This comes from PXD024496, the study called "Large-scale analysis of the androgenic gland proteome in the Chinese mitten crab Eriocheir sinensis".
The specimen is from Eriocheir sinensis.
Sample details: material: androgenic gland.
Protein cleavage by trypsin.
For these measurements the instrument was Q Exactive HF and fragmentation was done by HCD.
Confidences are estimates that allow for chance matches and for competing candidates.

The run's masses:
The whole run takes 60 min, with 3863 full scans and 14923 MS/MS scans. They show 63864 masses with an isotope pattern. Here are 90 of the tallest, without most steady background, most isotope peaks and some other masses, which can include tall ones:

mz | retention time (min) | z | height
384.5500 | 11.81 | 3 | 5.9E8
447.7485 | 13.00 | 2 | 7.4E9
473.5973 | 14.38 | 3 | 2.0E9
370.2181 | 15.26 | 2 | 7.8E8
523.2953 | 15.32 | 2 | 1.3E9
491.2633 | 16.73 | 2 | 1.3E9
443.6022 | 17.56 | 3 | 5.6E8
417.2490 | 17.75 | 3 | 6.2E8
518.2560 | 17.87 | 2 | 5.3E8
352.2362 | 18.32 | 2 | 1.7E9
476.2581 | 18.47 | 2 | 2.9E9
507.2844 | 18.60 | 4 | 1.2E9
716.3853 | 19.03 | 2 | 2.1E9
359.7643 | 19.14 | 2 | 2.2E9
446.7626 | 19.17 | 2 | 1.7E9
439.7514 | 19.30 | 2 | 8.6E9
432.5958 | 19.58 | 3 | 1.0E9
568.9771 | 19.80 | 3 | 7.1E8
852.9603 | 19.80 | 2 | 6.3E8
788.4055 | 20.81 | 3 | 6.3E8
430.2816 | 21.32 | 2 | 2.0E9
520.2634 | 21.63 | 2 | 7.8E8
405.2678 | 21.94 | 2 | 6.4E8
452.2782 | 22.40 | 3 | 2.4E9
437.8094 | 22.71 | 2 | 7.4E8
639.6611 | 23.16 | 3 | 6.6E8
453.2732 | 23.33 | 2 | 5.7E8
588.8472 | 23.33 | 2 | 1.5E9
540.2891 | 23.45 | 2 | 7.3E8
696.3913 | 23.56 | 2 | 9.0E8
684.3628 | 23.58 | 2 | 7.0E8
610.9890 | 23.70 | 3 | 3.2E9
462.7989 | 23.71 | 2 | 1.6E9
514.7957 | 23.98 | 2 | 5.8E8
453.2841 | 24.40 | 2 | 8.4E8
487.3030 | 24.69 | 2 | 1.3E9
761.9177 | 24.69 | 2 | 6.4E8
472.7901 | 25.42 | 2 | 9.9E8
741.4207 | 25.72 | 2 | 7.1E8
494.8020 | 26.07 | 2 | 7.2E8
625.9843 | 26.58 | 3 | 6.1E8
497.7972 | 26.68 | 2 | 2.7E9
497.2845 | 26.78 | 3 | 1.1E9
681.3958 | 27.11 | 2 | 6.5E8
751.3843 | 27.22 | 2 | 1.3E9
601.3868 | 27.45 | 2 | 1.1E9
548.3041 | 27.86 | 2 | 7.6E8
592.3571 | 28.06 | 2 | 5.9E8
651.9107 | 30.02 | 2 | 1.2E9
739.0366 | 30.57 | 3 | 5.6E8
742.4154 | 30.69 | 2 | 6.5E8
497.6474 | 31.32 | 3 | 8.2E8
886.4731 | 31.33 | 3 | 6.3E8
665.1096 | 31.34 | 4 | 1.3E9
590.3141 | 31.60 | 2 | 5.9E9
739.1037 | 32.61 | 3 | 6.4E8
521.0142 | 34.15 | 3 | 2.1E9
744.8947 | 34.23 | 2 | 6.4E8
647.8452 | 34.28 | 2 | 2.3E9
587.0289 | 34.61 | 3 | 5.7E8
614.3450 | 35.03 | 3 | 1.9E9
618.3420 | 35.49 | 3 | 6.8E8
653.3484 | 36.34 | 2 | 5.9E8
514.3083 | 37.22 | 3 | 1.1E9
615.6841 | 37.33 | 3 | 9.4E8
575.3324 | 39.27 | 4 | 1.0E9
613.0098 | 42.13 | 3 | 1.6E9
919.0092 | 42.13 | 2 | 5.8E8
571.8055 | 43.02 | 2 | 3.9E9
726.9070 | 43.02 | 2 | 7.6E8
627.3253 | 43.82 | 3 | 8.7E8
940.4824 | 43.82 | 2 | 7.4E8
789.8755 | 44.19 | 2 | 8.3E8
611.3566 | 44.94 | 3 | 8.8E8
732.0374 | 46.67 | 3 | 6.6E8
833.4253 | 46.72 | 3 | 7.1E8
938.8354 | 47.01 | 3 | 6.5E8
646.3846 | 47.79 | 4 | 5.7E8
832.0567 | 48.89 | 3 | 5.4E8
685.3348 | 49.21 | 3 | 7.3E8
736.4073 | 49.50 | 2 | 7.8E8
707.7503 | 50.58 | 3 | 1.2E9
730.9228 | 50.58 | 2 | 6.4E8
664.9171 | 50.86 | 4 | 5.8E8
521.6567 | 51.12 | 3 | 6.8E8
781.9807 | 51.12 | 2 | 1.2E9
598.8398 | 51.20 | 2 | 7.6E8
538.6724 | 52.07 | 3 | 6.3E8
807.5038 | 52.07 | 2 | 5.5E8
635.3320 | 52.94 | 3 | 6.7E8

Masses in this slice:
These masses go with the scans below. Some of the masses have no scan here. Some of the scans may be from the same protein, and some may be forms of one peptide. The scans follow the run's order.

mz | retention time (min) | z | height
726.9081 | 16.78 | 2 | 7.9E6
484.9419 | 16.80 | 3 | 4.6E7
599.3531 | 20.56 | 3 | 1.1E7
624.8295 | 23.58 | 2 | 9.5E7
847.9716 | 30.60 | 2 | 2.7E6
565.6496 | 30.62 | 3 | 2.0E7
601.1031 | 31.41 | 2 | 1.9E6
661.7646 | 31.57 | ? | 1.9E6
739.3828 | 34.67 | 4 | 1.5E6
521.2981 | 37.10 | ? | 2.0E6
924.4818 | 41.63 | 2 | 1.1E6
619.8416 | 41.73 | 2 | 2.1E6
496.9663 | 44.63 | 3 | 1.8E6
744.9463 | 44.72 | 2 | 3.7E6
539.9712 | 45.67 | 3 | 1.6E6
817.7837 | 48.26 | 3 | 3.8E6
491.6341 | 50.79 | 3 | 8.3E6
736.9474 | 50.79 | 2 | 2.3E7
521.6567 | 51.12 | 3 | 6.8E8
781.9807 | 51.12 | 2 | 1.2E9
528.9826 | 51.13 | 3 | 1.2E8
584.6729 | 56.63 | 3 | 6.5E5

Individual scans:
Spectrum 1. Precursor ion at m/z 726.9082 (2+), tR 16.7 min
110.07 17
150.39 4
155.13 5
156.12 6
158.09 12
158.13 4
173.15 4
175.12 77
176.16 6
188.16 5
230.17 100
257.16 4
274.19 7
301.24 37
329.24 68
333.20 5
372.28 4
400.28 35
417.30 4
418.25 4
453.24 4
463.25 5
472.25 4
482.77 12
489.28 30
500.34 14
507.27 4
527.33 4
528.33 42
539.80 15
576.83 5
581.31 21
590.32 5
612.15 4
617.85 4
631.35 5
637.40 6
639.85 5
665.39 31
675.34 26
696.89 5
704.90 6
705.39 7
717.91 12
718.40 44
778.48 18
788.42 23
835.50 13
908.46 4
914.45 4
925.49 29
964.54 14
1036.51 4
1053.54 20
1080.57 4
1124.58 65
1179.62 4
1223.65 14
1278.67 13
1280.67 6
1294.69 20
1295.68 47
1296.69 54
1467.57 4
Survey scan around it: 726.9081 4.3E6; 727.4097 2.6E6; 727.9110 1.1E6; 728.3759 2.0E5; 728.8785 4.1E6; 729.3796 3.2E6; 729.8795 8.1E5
Best match: (tmt)-VAQHLGENTVR
Confidence in the match: 99%
Next best: -
Peaks accounted for: 175.12 y1; 274.19 y2; 489.28 y4; 675.34 y6; 788.42 y7; 925.49 y8; 463.25 y8++; 1053.54 y9; 1124.58 y10; 329.24 b1; 400.28 b2; 528.33 b3; 665.39 b4; 778.48 b5; 835.50 b6; 418.25 b6++; 964.54 b7; 482.77 b7++; 539.80 b8++; 1179.62 b9; 590.32 b9++; 639.85 b10++; 158.09 y1-NH3; 257.16 y2-NH3; 472.25 y4-NH3; 908.46 y8-NH3; 1036.51 y9-NH3; 581.31 b9-H2O++; 301.24 a1; 372.28 a2; 500.34 a3; 637.40 a4; 717.91 prec-H2O++; 718.40 prec-NH3++; 110.07 H immonium; 230.17 intact tag

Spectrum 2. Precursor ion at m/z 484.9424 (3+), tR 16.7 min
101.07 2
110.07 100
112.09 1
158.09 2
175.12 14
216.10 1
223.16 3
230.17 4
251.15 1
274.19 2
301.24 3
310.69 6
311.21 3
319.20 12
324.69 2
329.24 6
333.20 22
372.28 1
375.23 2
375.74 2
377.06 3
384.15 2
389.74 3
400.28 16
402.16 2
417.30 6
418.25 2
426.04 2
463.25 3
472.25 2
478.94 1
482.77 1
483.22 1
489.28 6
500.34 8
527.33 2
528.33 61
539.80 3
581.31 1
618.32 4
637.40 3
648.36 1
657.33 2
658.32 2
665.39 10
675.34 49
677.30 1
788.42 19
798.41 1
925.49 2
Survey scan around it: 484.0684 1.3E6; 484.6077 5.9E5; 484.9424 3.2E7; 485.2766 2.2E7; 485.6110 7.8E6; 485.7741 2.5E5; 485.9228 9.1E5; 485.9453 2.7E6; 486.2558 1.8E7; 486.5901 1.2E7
Same neutral mass as scan 1, in a different charge state and at about the same time. Recurring here: that scan's b8++, y1, y2, y4, y6, y7, y8 and y8++.
Best match: (tmt)-VAQHLGENTVR
Confidence in the match: 99%
Next best: -
Peaks accounted for: 175.12 y1; 274.19 y2; 375.23 y3; 489.28 y4; 618.32 y5; 675.34 y6; 788.42 y7; 925.49 y8; 463.25 y8++; 329.24 b1; 400.28 b2; 528.33 b3; 665.39 b4; 333.20 b4++; 389.74 b5++; 418.25 b6++; 482.77 b7++; 539.80 b8++; 158.09 y1-NH3; 472.25 y4-NH3; 657.33 y6-H2O; 658.32 y6-NH3; 648.36 b4-NH3; 324.69 b4-NH3++; 581.31 b9-H2O++; 301.24 a1; 372.28 a2; 500.34 a3; 637.40 a4; 478.94 prec-H2O+++; 216.10 int NT; 223.16 int HL-CO; 251.15 int HL; 402.16 int GENT; 101.07 Q immonium; 110.07 H immonium; 112.09 R-NH3 immonium; 230.17 intact tag

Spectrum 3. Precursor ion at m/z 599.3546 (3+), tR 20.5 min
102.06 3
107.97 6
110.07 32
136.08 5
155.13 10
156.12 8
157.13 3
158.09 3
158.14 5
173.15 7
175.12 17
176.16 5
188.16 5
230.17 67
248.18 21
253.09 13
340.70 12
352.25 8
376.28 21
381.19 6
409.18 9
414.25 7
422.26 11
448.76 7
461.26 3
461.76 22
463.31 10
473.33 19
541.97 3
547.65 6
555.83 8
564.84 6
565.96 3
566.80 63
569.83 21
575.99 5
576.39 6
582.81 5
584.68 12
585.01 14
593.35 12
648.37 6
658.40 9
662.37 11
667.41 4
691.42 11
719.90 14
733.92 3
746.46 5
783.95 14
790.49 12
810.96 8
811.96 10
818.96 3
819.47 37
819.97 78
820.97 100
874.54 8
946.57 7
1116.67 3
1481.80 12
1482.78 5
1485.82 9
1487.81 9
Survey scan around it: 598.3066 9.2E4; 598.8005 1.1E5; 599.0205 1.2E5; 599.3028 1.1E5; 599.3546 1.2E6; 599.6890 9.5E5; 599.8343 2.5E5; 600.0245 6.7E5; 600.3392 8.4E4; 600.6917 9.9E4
Best match: (tmt)-TGK(tmt)EIEANPK(tmt) with a sodium ion in place of a proton (+21.982 Da); the site is not settled
Confidence in the match: 30%
Next best: -
Peaks accounted for: 376.28 y1; 473.33 y2; 658.40 y4; 461.76 y6++; 874.54 b4; 569.83 b6++; 662.37 b8++; 593.35 prec-H2O+++; 102.06 E immonium; 230.17 intact tag

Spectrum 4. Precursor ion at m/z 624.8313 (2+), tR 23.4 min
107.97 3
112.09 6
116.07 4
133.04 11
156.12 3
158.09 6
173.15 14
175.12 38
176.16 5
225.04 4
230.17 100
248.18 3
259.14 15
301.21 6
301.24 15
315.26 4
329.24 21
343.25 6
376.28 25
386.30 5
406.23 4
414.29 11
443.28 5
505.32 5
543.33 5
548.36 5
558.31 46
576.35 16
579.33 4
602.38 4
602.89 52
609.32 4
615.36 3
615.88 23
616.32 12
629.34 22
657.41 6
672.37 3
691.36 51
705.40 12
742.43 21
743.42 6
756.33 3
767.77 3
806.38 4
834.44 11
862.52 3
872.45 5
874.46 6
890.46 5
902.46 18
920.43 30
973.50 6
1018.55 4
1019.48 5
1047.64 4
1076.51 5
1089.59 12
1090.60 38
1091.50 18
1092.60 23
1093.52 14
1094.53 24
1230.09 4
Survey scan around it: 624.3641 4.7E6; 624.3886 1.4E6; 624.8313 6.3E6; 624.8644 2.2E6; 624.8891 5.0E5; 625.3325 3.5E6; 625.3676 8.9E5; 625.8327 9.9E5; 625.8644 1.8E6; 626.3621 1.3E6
Best match: (tmt)-VNDALC(cam)ATR
Confidence in the match: 99%
Next best: -
Peaks accounted for: 175.12 y1; 691.36 y6; 806.38 y7; 920.43 y8; 329.24 b1; 443.28 b2; 558.31 b3; 629.34 b4; 742.43 b5; 902.46 b6; 973.50 b7; 158.09 y1-NH3; 259.14 y2-NH3; 301.24 a1; 874.46 a6; 616.32 prec-NH3++; 112.09 R-NH3 immonium; 133.04 C(cam) immonium; 230.17 intact tag

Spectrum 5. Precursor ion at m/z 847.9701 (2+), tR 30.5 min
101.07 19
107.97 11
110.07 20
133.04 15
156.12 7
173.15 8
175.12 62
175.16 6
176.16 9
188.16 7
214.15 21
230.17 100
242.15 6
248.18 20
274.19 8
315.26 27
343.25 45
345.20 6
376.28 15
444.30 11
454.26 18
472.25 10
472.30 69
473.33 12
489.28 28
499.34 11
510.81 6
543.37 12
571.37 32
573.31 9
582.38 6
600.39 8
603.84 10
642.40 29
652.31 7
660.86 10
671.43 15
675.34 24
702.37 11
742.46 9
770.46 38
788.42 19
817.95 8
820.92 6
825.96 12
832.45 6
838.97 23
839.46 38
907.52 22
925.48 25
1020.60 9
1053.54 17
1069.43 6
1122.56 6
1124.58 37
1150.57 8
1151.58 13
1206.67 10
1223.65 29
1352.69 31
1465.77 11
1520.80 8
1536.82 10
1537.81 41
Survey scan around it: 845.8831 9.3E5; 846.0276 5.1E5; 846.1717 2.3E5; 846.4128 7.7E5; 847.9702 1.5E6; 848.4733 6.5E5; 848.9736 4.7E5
Relative to scan 2, this peptide measures about 242.12 Da heavier. Shared peaks include that scan's y1, y2, y4, y6, y7 and y8. Shifted by that mass, divided by the ion's charge: that scan's b1 to 571.37 (b3 here), b2 to 642.40 (b4 here), b3 to 770.46 (b5 here), b4 to 907.52 (b6 here), b4++ to 454.26 (b6++ here).
Best match: (tmt)-LEVAQHLGENTVR
Confidence in the match: 99%
Next best: -
Peaks accounted for: 175.12 y1; 274.19 y2; 489.28 y4; 675.34 y6; 788.42 y7; 925.48 y8; 1053.54 y9; 1124.58 y10; 1223.65 y11; 1352.69 y12; 343.25 b1; 472.30 b2; 571.37 b3; 642.40 b4; 770.46 b5; 907.52 b6; 454.26 b6++; 1020.60 b7; 510.81 b7++; 1206.67 b9; 603.84 b9++; 660.86 b10++; 472.25 y4-NH3; 702.37 b11-H2O++; 315.26 a1; 444.30 a2; 543.37 a3; 742.46 a5; 838.97 prec-H2O++; 839.46 prec-NH3++; 101.07 Q immonium; 110.07 H immonium; 230.17 intact tag

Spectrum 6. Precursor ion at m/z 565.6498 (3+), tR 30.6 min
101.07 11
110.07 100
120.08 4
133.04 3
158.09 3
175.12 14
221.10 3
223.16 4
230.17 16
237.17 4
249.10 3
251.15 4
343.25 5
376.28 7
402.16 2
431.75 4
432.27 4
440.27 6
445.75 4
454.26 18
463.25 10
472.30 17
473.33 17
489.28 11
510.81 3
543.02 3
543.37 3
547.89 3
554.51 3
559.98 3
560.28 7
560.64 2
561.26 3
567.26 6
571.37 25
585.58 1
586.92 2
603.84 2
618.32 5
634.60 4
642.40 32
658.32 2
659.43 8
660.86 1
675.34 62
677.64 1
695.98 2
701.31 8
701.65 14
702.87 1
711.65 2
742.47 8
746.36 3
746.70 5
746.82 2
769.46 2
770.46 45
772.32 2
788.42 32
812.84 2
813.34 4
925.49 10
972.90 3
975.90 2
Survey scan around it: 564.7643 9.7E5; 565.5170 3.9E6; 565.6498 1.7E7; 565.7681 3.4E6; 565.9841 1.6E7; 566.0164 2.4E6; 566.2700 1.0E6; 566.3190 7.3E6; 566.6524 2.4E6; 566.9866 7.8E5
Same neutral mass as scan 5, in a different charge state and at about the same time. Shared peaks include that scan's b7++, b9++, b10++, y1, y4, y6, y7 and y8.
Best match: (tmt)-LEVAQHLGENTVR
Confidence in the match: 99%
Next best: -
Peaks accounted for: 175.12 y1; 489.28 y4; 618.32 y5; 675.34 y6; 788.42 y7; 925.49 y8; 463.25 y8++; 343.25 b1; 472.30 b2; 571.37 b3; 642.40 b4; 770.46 b5; 454.26 b6++; 510.81 b7++; 603.84 b9++; 660.86 b10++; 158.09 y1-NH3; 658.32 y6-NH3; 445.75 b6-NH3++; 702.87 b11-NH3++; 543.37 a3; 742.47 a5; 559.98 prec-NH3+++; 223.16 int HL-CO; 251.15 int HL; 402.16 int GENT; 101.07 Q immonium; 110.07 H immonium; 230.17 intact tag

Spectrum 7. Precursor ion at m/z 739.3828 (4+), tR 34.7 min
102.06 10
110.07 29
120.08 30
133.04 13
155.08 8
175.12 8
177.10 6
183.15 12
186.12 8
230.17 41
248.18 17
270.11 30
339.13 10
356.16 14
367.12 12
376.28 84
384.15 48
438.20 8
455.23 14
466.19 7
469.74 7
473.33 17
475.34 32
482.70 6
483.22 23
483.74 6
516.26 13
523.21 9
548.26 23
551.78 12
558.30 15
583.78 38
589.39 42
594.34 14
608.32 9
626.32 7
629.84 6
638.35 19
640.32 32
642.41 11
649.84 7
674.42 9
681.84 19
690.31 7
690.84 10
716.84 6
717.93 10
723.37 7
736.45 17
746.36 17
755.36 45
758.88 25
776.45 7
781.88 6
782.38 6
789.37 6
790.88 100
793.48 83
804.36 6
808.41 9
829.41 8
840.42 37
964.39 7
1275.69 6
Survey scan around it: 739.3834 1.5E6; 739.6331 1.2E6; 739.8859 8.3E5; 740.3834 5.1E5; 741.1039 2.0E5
Best match: (tmt)-SVEM(ox)HHEALTEAVPGDNVGFNVK(tmt)
Confidence in the match: 98%
Next best: -
Peaks accounted for: 376.28 y1; 475.34 y2; 589.39 y3; 736.45 y4; 793.48 y5; 1275.69 y10; 638.35 y10++; 829.41 b5; 483.74 b6++; 548.26 b7++; 583.78 b8++; 640.32 b9++; 690.84 b10++; 755.36 b11++; 790.88 b12++; 840.42 b13++; 776.45 y5-NH3; 629.84 y10-NH3++; 681.84 b10-H2O++; 746.36 b11-H2O++; 781.88 b12-H2O++; 155.08 int PG; 270.11 int PGD; 384.15 int PGDN; 483.22 int PGDNV; 102.06 E immonium; 110.07 H immonium; 120.08 F immonium; 230.17 intact tag; 782.38 b12-H2O++ 13C

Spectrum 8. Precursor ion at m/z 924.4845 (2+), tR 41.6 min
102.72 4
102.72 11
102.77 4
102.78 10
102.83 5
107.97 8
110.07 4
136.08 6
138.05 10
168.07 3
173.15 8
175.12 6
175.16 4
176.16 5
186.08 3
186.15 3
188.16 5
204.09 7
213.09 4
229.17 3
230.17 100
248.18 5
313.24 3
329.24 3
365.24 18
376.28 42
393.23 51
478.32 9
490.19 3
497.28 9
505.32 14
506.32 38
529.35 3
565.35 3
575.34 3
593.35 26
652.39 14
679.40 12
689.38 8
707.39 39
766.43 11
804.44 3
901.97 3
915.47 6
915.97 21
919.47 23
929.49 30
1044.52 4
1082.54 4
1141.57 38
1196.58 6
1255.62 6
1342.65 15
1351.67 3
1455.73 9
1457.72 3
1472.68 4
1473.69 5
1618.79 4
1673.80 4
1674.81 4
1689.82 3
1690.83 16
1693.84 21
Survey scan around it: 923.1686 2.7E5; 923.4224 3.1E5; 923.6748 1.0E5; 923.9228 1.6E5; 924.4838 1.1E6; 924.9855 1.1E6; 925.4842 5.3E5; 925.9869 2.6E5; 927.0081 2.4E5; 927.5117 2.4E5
Best match: no confident match

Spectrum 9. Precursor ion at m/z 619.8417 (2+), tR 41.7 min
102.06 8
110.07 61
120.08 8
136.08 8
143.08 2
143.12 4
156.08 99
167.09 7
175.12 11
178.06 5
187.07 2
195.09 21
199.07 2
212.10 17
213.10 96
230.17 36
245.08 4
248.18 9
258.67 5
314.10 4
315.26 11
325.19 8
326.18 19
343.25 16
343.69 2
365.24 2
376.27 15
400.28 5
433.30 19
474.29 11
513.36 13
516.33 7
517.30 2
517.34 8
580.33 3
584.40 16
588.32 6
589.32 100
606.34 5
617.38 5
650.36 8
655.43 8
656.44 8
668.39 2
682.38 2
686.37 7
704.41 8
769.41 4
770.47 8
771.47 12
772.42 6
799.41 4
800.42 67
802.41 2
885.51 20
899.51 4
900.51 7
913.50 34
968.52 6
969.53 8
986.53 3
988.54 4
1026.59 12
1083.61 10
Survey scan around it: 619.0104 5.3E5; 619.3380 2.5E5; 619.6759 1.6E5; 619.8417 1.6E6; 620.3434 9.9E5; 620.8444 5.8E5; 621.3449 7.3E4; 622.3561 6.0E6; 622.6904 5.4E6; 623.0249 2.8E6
Best match: (tmt)-IMDPNIIGH
Confidence in the match: 99%
Next best: -
Peaks accounted for: 156.08 y1; 213.10 y2; 326.18 y3; 650.36 y6; 343.25 b1; 474.29 b2; 589.32 b3; 686.37 b4; 800.42 b5; 913.50 b6; 1026.59 b7; 1083.61 b8; 195.09 y2-H2O; 315.26 a1; 772.42 a5; 885.51 a6; 212.10 int PN; 325.19 int PNI; 110.07 H immonium; 230.17 intact tag

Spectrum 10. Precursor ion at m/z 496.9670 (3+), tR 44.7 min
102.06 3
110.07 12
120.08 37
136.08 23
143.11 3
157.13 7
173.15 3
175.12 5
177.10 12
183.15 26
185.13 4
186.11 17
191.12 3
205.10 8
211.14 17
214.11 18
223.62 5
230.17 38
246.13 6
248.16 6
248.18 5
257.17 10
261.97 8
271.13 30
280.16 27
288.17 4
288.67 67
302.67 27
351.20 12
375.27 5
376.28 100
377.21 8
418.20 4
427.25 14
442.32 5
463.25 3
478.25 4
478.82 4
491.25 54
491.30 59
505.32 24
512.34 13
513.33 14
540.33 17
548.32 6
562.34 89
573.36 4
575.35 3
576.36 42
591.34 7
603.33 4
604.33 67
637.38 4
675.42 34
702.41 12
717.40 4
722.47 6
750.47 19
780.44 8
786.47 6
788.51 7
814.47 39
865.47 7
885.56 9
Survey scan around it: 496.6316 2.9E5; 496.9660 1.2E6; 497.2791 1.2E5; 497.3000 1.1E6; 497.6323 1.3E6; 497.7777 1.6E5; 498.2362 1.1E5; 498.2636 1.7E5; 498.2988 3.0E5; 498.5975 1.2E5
Best match: (tmt)-M(ox)NIPLLADK(tmt)
Confidence in the match: 99%
Next best: -
Peaks accounted for: 376.28 y1; 491.30 y2; 562.34 y3; 675.42 y4; 788.51 y5; 885.56 y6; 377.21 b1; 491.25 b2; 604.33 b3; 814.47 b5; 427.25 b2-CH4SO; 540.33 b3-CH4SO; 637.38 b4-CH4SO; 750.47 b5-CH4SO; 463.25 a2; 786.47 a5; 157.13 int LA-CO; 183.15 int IP-CO; 185.13 int LA; 211.14 int IP; 230.17 intact tag

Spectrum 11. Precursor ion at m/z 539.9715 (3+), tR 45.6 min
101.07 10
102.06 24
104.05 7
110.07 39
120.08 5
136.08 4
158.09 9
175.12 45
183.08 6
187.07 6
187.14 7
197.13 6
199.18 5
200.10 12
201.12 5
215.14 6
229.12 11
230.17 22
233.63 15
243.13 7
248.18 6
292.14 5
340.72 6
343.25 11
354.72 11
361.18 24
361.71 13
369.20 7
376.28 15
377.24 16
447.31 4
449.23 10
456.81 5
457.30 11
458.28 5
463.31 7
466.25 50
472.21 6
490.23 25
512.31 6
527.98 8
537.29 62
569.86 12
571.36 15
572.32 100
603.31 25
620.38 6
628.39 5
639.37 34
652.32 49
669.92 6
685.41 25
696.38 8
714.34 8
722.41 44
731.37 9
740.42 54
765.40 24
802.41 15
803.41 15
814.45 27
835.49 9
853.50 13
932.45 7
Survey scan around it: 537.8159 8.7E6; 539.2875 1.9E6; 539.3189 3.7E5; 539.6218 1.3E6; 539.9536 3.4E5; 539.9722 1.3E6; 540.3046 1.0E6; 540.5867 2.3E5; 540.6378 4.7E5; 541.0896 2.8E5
Best match: (tmt)-FYVTIIDAPGHR
Confidence in the match: 99%
Next best: -
Peaks accounted for: 175.12 y1; 369.20 y3; 466.25 y4; 233.63 y4++; 537.29 y5; 652.32 y6; 765.40 y7; 377.24 b1; 639.37 b3; 740.42 b4; 853.50 b5; 158.09 y1-NH3; 449.23 y4-NH3; 835.49 b5-H2O; 512.31 a2; 187.07 int DA; 187.14 int TI-CO; 197.13 int TI-H2O; 201.12 int VT; 215.14 int TI; 229.12 int ID; 292.14 int PGH; 110.07 H immonium; 120.08 F immonium; 136.08 Y immonium; 230.17 intact tag

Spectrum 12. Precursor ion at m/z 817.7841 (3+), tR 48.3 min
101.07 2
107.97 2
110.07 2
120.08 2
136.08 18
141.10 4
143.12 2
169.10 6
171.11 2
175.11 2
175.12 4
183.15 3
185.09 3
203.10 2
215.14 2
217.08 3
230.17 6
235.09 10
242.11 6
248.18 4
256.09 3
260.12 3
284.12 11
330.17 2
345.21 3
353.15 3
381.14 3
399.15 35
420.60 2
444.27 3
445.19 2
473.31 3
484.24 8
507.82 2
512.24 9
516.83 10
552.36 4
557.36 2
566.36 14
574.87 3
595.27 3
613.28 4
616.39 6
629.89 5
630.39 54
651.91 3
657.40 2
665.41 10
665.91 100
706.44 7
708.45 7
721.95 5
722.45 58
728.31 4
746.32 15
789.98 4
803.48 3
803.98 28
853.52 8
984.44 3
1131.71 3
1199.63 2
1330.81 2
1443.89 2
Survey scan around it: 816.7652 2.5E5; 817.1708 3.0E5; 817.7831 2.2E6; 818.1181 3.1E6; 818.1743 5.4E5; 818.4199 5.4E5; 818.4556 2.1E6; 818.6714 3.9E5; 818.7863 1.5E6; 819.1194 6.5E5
Best match: (tmt)-K(tmt)GSITSVQAIYVPADDLTD
Confidence in the match: 99%
Next best: -
Peaks accounted for: 235.09 y2; 746.32 y7; 473.31 b5++; 516.83 b6++; 1131.71 b7; 566.36 b7++; 630.39 b8++; 1330.81 b9; 665.91 b9++; 1443.89 b10; 722.45 b10++; 803.98 b11++; 853.52 b12++; 217.08 y2-H2O; 330.17 y3-H2O; 445.19 y4-H2O; 728.31 y7-H2O; 507.82 b6-H2O++; 557.36 b7-H2O++; 657.40 b9-NH3++; 141.10 int PA-CO; 169.10 int PA; 215.14 int IT; 284.12 int PAD; 399.15 int PADD; 512.24 int PADDL; 613.28 int PADDLT; 101.07 Q immonium; 136.08 Y immonium; 230.17 intact tag

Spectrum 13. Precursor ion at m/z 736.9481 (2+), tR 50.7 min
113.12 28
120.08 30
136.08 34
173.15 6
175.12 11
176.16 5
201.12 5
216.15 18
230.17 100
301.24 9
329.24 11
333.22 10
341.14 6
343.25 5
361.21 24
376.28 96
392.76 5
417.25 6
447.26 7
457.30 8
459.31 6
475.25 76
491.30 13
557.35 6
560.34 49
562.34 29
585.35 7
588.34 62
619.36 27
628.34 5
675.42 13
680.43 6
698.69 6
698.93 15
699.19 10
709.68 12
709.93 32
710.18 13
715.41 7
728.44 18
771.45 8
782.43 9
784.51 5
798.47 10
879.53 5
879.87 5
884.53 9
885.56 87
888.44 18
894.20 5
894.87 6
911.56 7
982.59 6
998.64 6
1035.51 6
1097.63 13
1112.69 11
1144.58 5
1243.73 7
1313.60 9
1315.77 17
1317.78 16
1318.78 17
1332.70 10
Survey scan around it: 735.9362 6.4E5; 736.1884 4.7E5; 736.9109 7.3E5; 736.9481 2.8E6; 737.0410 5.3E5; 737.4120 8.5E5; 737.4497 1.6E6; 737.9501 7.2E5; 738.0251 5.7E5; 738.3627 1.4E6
Relative to scan 10, this peptide measures about 16.00 Da lighter. The peaks in common include scan 10's y1, y2, y3, y4 and y6. Moved by the same mass: that scan's b1 to 361.21, b2 to 475.25, b3 to 588.34, b5 to 798.47.
Best match: (tmt)-MNIPLLADK(tmt)
Confidence in the match: 99%
Next best: -
Peaks accounted for: 376.28 y1; 491.30 y2; 562.34 y3; 675.42 y4; 885.56 y6; 998.64 y7; 1112.69 y8; 361.21 b1; 475.25 b2; 588.34 b3; 798.47 b5; 911.56 b6; 982.59 b7; 1097.63 b8; 333.22 a1; 447.26 a2; 560.34 a3; 728.44 prec-NH3++; 230.17 intact tag

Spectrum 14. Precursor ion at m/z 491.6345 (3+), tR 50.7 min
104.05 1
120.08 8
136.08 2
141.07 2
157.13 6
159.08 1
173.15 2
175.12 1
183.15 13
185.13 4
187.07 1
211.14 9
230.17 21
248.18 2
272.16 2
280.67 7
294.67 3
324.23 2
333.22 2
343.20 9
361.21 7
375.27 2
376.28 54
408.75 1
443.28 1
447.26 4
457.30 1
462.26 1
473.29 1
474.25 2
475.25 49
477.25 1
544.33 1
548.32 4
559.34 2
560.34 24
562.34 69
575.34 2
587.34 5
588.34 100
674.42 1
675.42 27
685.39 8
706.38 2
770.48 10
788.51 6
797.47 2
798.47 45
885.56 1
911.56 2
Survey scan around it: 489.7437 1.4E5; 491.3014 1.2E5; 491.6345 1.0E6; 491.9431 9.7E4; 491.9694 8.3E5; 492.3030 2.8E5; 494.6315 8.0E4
Same neutral mass as scan 13, in a different charge state and at about the same time. The peaks in common include scan 13's b2, b3, b5, b6, y1, y3, y4 and y6.
Best match: (tmt)-MNIPLLADK(tmt)
Confidence in the match: 99%
Next best: -
Peaks accounted for: 376.28 y1; 562.34 y3; 675.42 y4; 788.51 y5; 885.56 y6; 443.28 y6++; 361.21 b1; 475.25 b2; 588.34 b3; 685.39 b4; 798.47 b5; 911.56 b6; 473.29 y2-H2O; 544.33 y3-H2O; 333.22 a1; 447.26 a2; 560.34 a3; 770.48 a5; 157.13 int LA-CO; 159.08 int AD-CO; 183.15 int IP-CO; 185.13 int LA; 187.07 int AD; 211.14 int IP; 324.23 int IPL; 104.05 M immonium; 230.17 intact tag

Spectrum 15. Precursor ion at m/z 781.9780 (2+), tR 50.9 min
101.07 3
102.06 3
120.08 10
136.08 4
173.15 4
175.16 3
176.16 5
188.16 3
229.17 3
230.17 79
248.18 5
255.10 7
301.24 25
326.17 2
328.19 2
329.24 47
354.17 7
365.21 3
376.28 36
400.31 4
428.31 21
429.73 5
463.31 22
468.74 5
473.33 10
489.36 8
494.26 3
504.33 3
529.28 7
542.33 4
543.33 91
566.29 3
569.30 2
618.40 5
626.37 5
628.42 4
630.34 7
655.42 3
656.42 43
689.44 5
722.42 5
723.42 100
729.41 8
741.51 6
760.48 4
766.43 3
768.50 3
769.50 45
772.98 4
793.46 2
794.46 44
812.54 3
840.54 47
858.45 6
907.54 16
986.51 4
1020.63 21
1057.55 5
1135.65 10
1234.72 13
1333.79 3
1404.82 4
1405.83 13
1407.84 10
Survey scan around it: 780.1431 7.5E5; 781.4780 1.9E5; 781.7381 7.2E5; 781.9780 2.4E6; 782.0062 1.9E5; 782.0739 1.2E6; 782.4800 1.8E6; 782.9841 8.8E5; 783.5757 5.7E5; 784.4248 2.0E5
Best match: (tmt)-VVDLLAPYSK(tmt)
Confidence in the match: 99%
Next best: -
Peaks accounted for: 376.28 y1; 463.31 y2; 626.37 y3; 723.42 y4; 794.46 y5; 907.54 y6; 1020.63 y7; 1135.65 y8; 1234.72 y9; 329.24 b1; 428.31 b2; 543.33 b3; 656.42 b4; 769.50 b5; 840.54 b6; 301.24 a1; 400.31 a2; 628.42 a4; 741.51 a5; 812.54 a6; 772.98 prec-H2O++; 328.19 int VDL; 136.08 Y immonium; 230.17 intact tag

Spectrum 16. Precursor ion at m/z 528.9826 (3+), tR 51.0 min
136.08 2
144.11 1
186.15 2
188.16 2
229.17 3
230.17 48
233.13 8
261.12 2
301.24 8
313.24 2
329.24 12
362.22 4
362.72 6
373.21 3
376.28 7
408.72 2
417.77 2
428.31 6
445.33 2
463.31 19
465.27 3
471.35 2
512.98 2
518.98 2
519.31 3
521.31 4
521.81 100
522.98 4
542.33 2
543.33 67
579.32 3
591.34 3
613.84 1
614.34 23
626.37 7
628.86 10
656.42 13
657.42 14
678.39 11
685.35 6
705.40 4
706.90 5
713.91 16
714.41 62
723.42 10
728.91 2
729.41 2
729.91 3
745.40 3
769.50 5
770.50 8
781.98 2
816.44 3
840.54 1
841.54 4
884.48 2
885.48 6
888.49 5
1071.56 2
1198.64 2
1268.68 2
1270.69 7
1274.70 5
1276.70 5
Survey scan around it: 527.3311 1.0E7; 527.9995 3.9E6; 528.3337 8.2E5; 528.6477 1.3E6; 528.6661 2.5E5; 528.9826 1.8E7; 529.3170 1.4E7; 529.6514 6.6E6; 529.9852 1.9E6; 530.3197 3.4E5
Best match: no reliable match

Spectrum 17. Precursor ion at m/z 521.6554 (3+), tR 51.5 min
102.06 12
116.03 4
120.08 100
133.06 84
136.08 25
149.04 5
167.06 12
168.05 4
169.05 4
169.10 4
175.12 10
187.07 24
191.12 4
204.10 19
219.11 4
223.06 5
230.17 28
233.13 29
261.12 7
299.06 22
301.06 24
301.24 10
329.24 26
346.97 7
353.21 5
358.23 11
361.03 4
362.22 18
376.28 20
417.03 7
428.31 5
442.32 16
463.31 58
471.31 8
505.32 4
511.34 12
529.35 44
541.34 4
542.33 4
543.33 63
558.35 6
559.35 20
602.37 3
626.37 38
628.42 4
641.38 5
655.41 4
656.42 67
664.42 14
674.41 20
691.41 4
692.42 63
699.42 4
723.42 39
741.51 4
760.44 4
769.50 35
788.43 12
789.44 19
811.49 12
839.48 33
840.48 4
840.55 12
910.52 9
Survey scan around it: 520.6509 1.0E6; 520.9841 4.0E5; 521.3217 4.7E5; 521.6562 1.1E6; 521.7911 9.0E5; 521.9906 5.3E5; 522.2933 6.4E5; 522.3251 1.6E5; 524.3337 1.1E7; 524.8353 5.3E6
The same neutral mass as scan 15, at another charge. Recurring here: that scan's b2, b3, b4, b5, y1, y2, y3 and y4.
Best match: (tmt)-VVDLLAPYSK(tmt)
Confidence in the match: 99%
Next best: -
Peaks accounted for: 376.28 y1; 463.31 y2; 626.37 y3; 723.42 y4; 362.22 y4++; 329.24 b1; 428.31 b2; 543.33 b3; 656.42 b4; 769.50 b5; 353.21 y4-H2O++; 301.24 a1; 628.42 a4; 741.51 a5; 136.08 Y immonium; 230.17 intact tag

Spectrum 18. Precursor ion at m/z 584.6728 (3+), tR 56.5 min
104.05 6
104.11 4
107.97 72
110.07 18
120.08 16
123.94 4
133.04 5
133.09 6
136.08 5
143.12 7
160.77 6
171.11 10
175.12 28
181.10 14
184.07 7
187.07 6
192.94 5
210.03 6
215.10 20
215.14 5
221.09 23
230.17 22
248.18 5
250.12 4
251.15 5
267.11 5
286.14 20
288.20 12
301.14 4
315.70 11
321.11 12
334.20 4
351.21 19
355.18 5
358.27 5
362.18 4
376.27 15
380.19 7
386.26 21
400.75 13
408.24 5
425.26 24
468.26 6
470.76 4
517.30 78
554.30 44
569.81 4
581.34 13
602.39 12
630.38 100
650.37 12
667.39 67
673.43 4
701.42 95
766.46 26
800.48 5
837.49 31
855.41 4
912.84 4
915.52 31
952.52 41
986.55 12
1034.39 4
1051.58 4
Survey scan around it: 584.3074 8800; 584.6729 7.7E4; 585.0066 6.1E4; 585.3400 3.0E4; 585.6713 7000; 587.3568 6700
Best match: (tmt)-GVMLAVDAVIEHLR
Confidence in the match: 99%
Next best: -
Peaks accounted for: 175.12 y1; 288.20 y2; 425.26 y3; 554.30 y4; 667.39 y5; 334.20 y5++; 766.46 y6; 837.49 y7; 952.52 y8; 1051.58 y9; 386.26 b2; 517.30 b3; 630.38 b4; 701.42 b5; 800.48 b6; 915.52 b7; 986.55 b8; 408.24 y3-NH3; 650.37 y5-NH3; 358.27 a2; 602.39 a4; 673.43 a5; 143.12 int AV-CO; 171.11 int AV; 187.07 int DA; 215.10 int VD; 251.15 int HL; 267.11 int EH; 286.14 int AVD; 362.18 int IEH-H2O; 380.19 int IEH; 104.05 M immonium; 110.07 H immonium; 230.17 intact tag

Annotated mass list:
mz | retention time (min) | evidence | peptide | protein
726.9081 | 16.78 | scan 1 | (tmt)-VAQHLGENTVR | ATPase
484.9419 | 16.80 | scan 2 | (tmt)-VAQHLGENTVR | ATPase
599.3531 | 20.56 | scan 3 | (tmt)-TGK(tmt)EIEANPK(tmt) plus a sodium ion in place of a proton (+21.982 Da), site not determined (only a guess) | Elongation factor 1-alpha (A0A2D1N515), if the peptide is right
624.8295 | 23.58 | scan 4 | (tmt)-VNDALC(cam)ATR | HSP60
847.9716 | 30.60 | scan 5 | (tmt)-LEVAQHLGENTVR | ATPase
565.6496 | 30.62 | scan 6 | (tmt)-LEVAQHLGENTVR | ATPase
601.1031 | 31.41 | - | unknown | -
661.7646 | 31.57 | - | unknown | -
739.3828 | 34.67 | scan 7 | (tmt)-SVEM(ox)HHEALTEAVPGDNVGFNVK(tmt) | Elongation factor 1-alpha (A0A2D1N515)
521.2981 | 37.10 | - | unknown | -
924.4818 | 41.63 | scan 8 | unknown | -
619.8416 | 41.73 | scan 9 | (tmt)-IMDPNIIGH | ATPase
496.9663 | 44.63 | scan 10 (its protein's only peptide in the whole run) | (tmt)-M(ox)NIPLLADK(tmt) | Prx (rests on one peptide)
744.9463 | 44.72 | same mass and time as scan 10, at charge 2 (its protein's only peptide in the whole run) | (tmt)-M(ox)NIPLLADK(tmt) | Prx (rests on one peptide)
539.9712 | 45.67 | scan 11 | (tmt)-FYVTIIDAPGHR | Elongation factor 1-alpha (A0A2D1N515)
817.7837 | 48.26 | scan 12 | (tmt)-K(tmt)GSITSVQAIYVPADDLTD | ATPase
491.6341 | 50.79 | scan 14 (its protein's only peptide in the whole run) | (tmt)-MNIPLLADK(tmt) | Prx (rests on one peptide)
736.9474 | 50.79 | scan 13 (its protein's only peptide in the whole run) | (tmt)-MNIPLLADK(tmt) | Prx (rests on one peptide)
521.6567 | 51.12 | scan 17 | (tmt)-VVDLLAPYSK(tmt) | ATPase
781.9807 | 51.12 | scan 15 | (tmt)-VVDLLAPYSK(tmt) | ATPase
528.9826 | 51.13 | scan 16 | unknown | -
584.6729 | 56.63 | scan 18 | (tmt)-GVMLAVDAVIEHLR | HSP60

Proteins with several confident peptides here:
- Scans 1, 2, 5, 6, 9, 12, 15 and 17: 5 peptides of ATP synthase subunit beta (ATPase, A0AAF0Z413, Eriocheir sinensis). These scans cover residues 94-106, 186-195, 348-366 and 404-412 of its 525 residues.
- Scans 4 and 18: 2 peptides of Heat shock protein 60 (HSP60, A0A0H4ADE0, Eriocheir sinensis). These scans cover residues 142-155 and 420-428 of its 577 residues.
- Scans 7 and 11: 2 peptides of Elongation factor 1-alpha (A0A2D1N515, Eriocheir sinensis). These scans cover residues 85-96 and 291-313 of its 461 residues. Scan 3 may belong here too.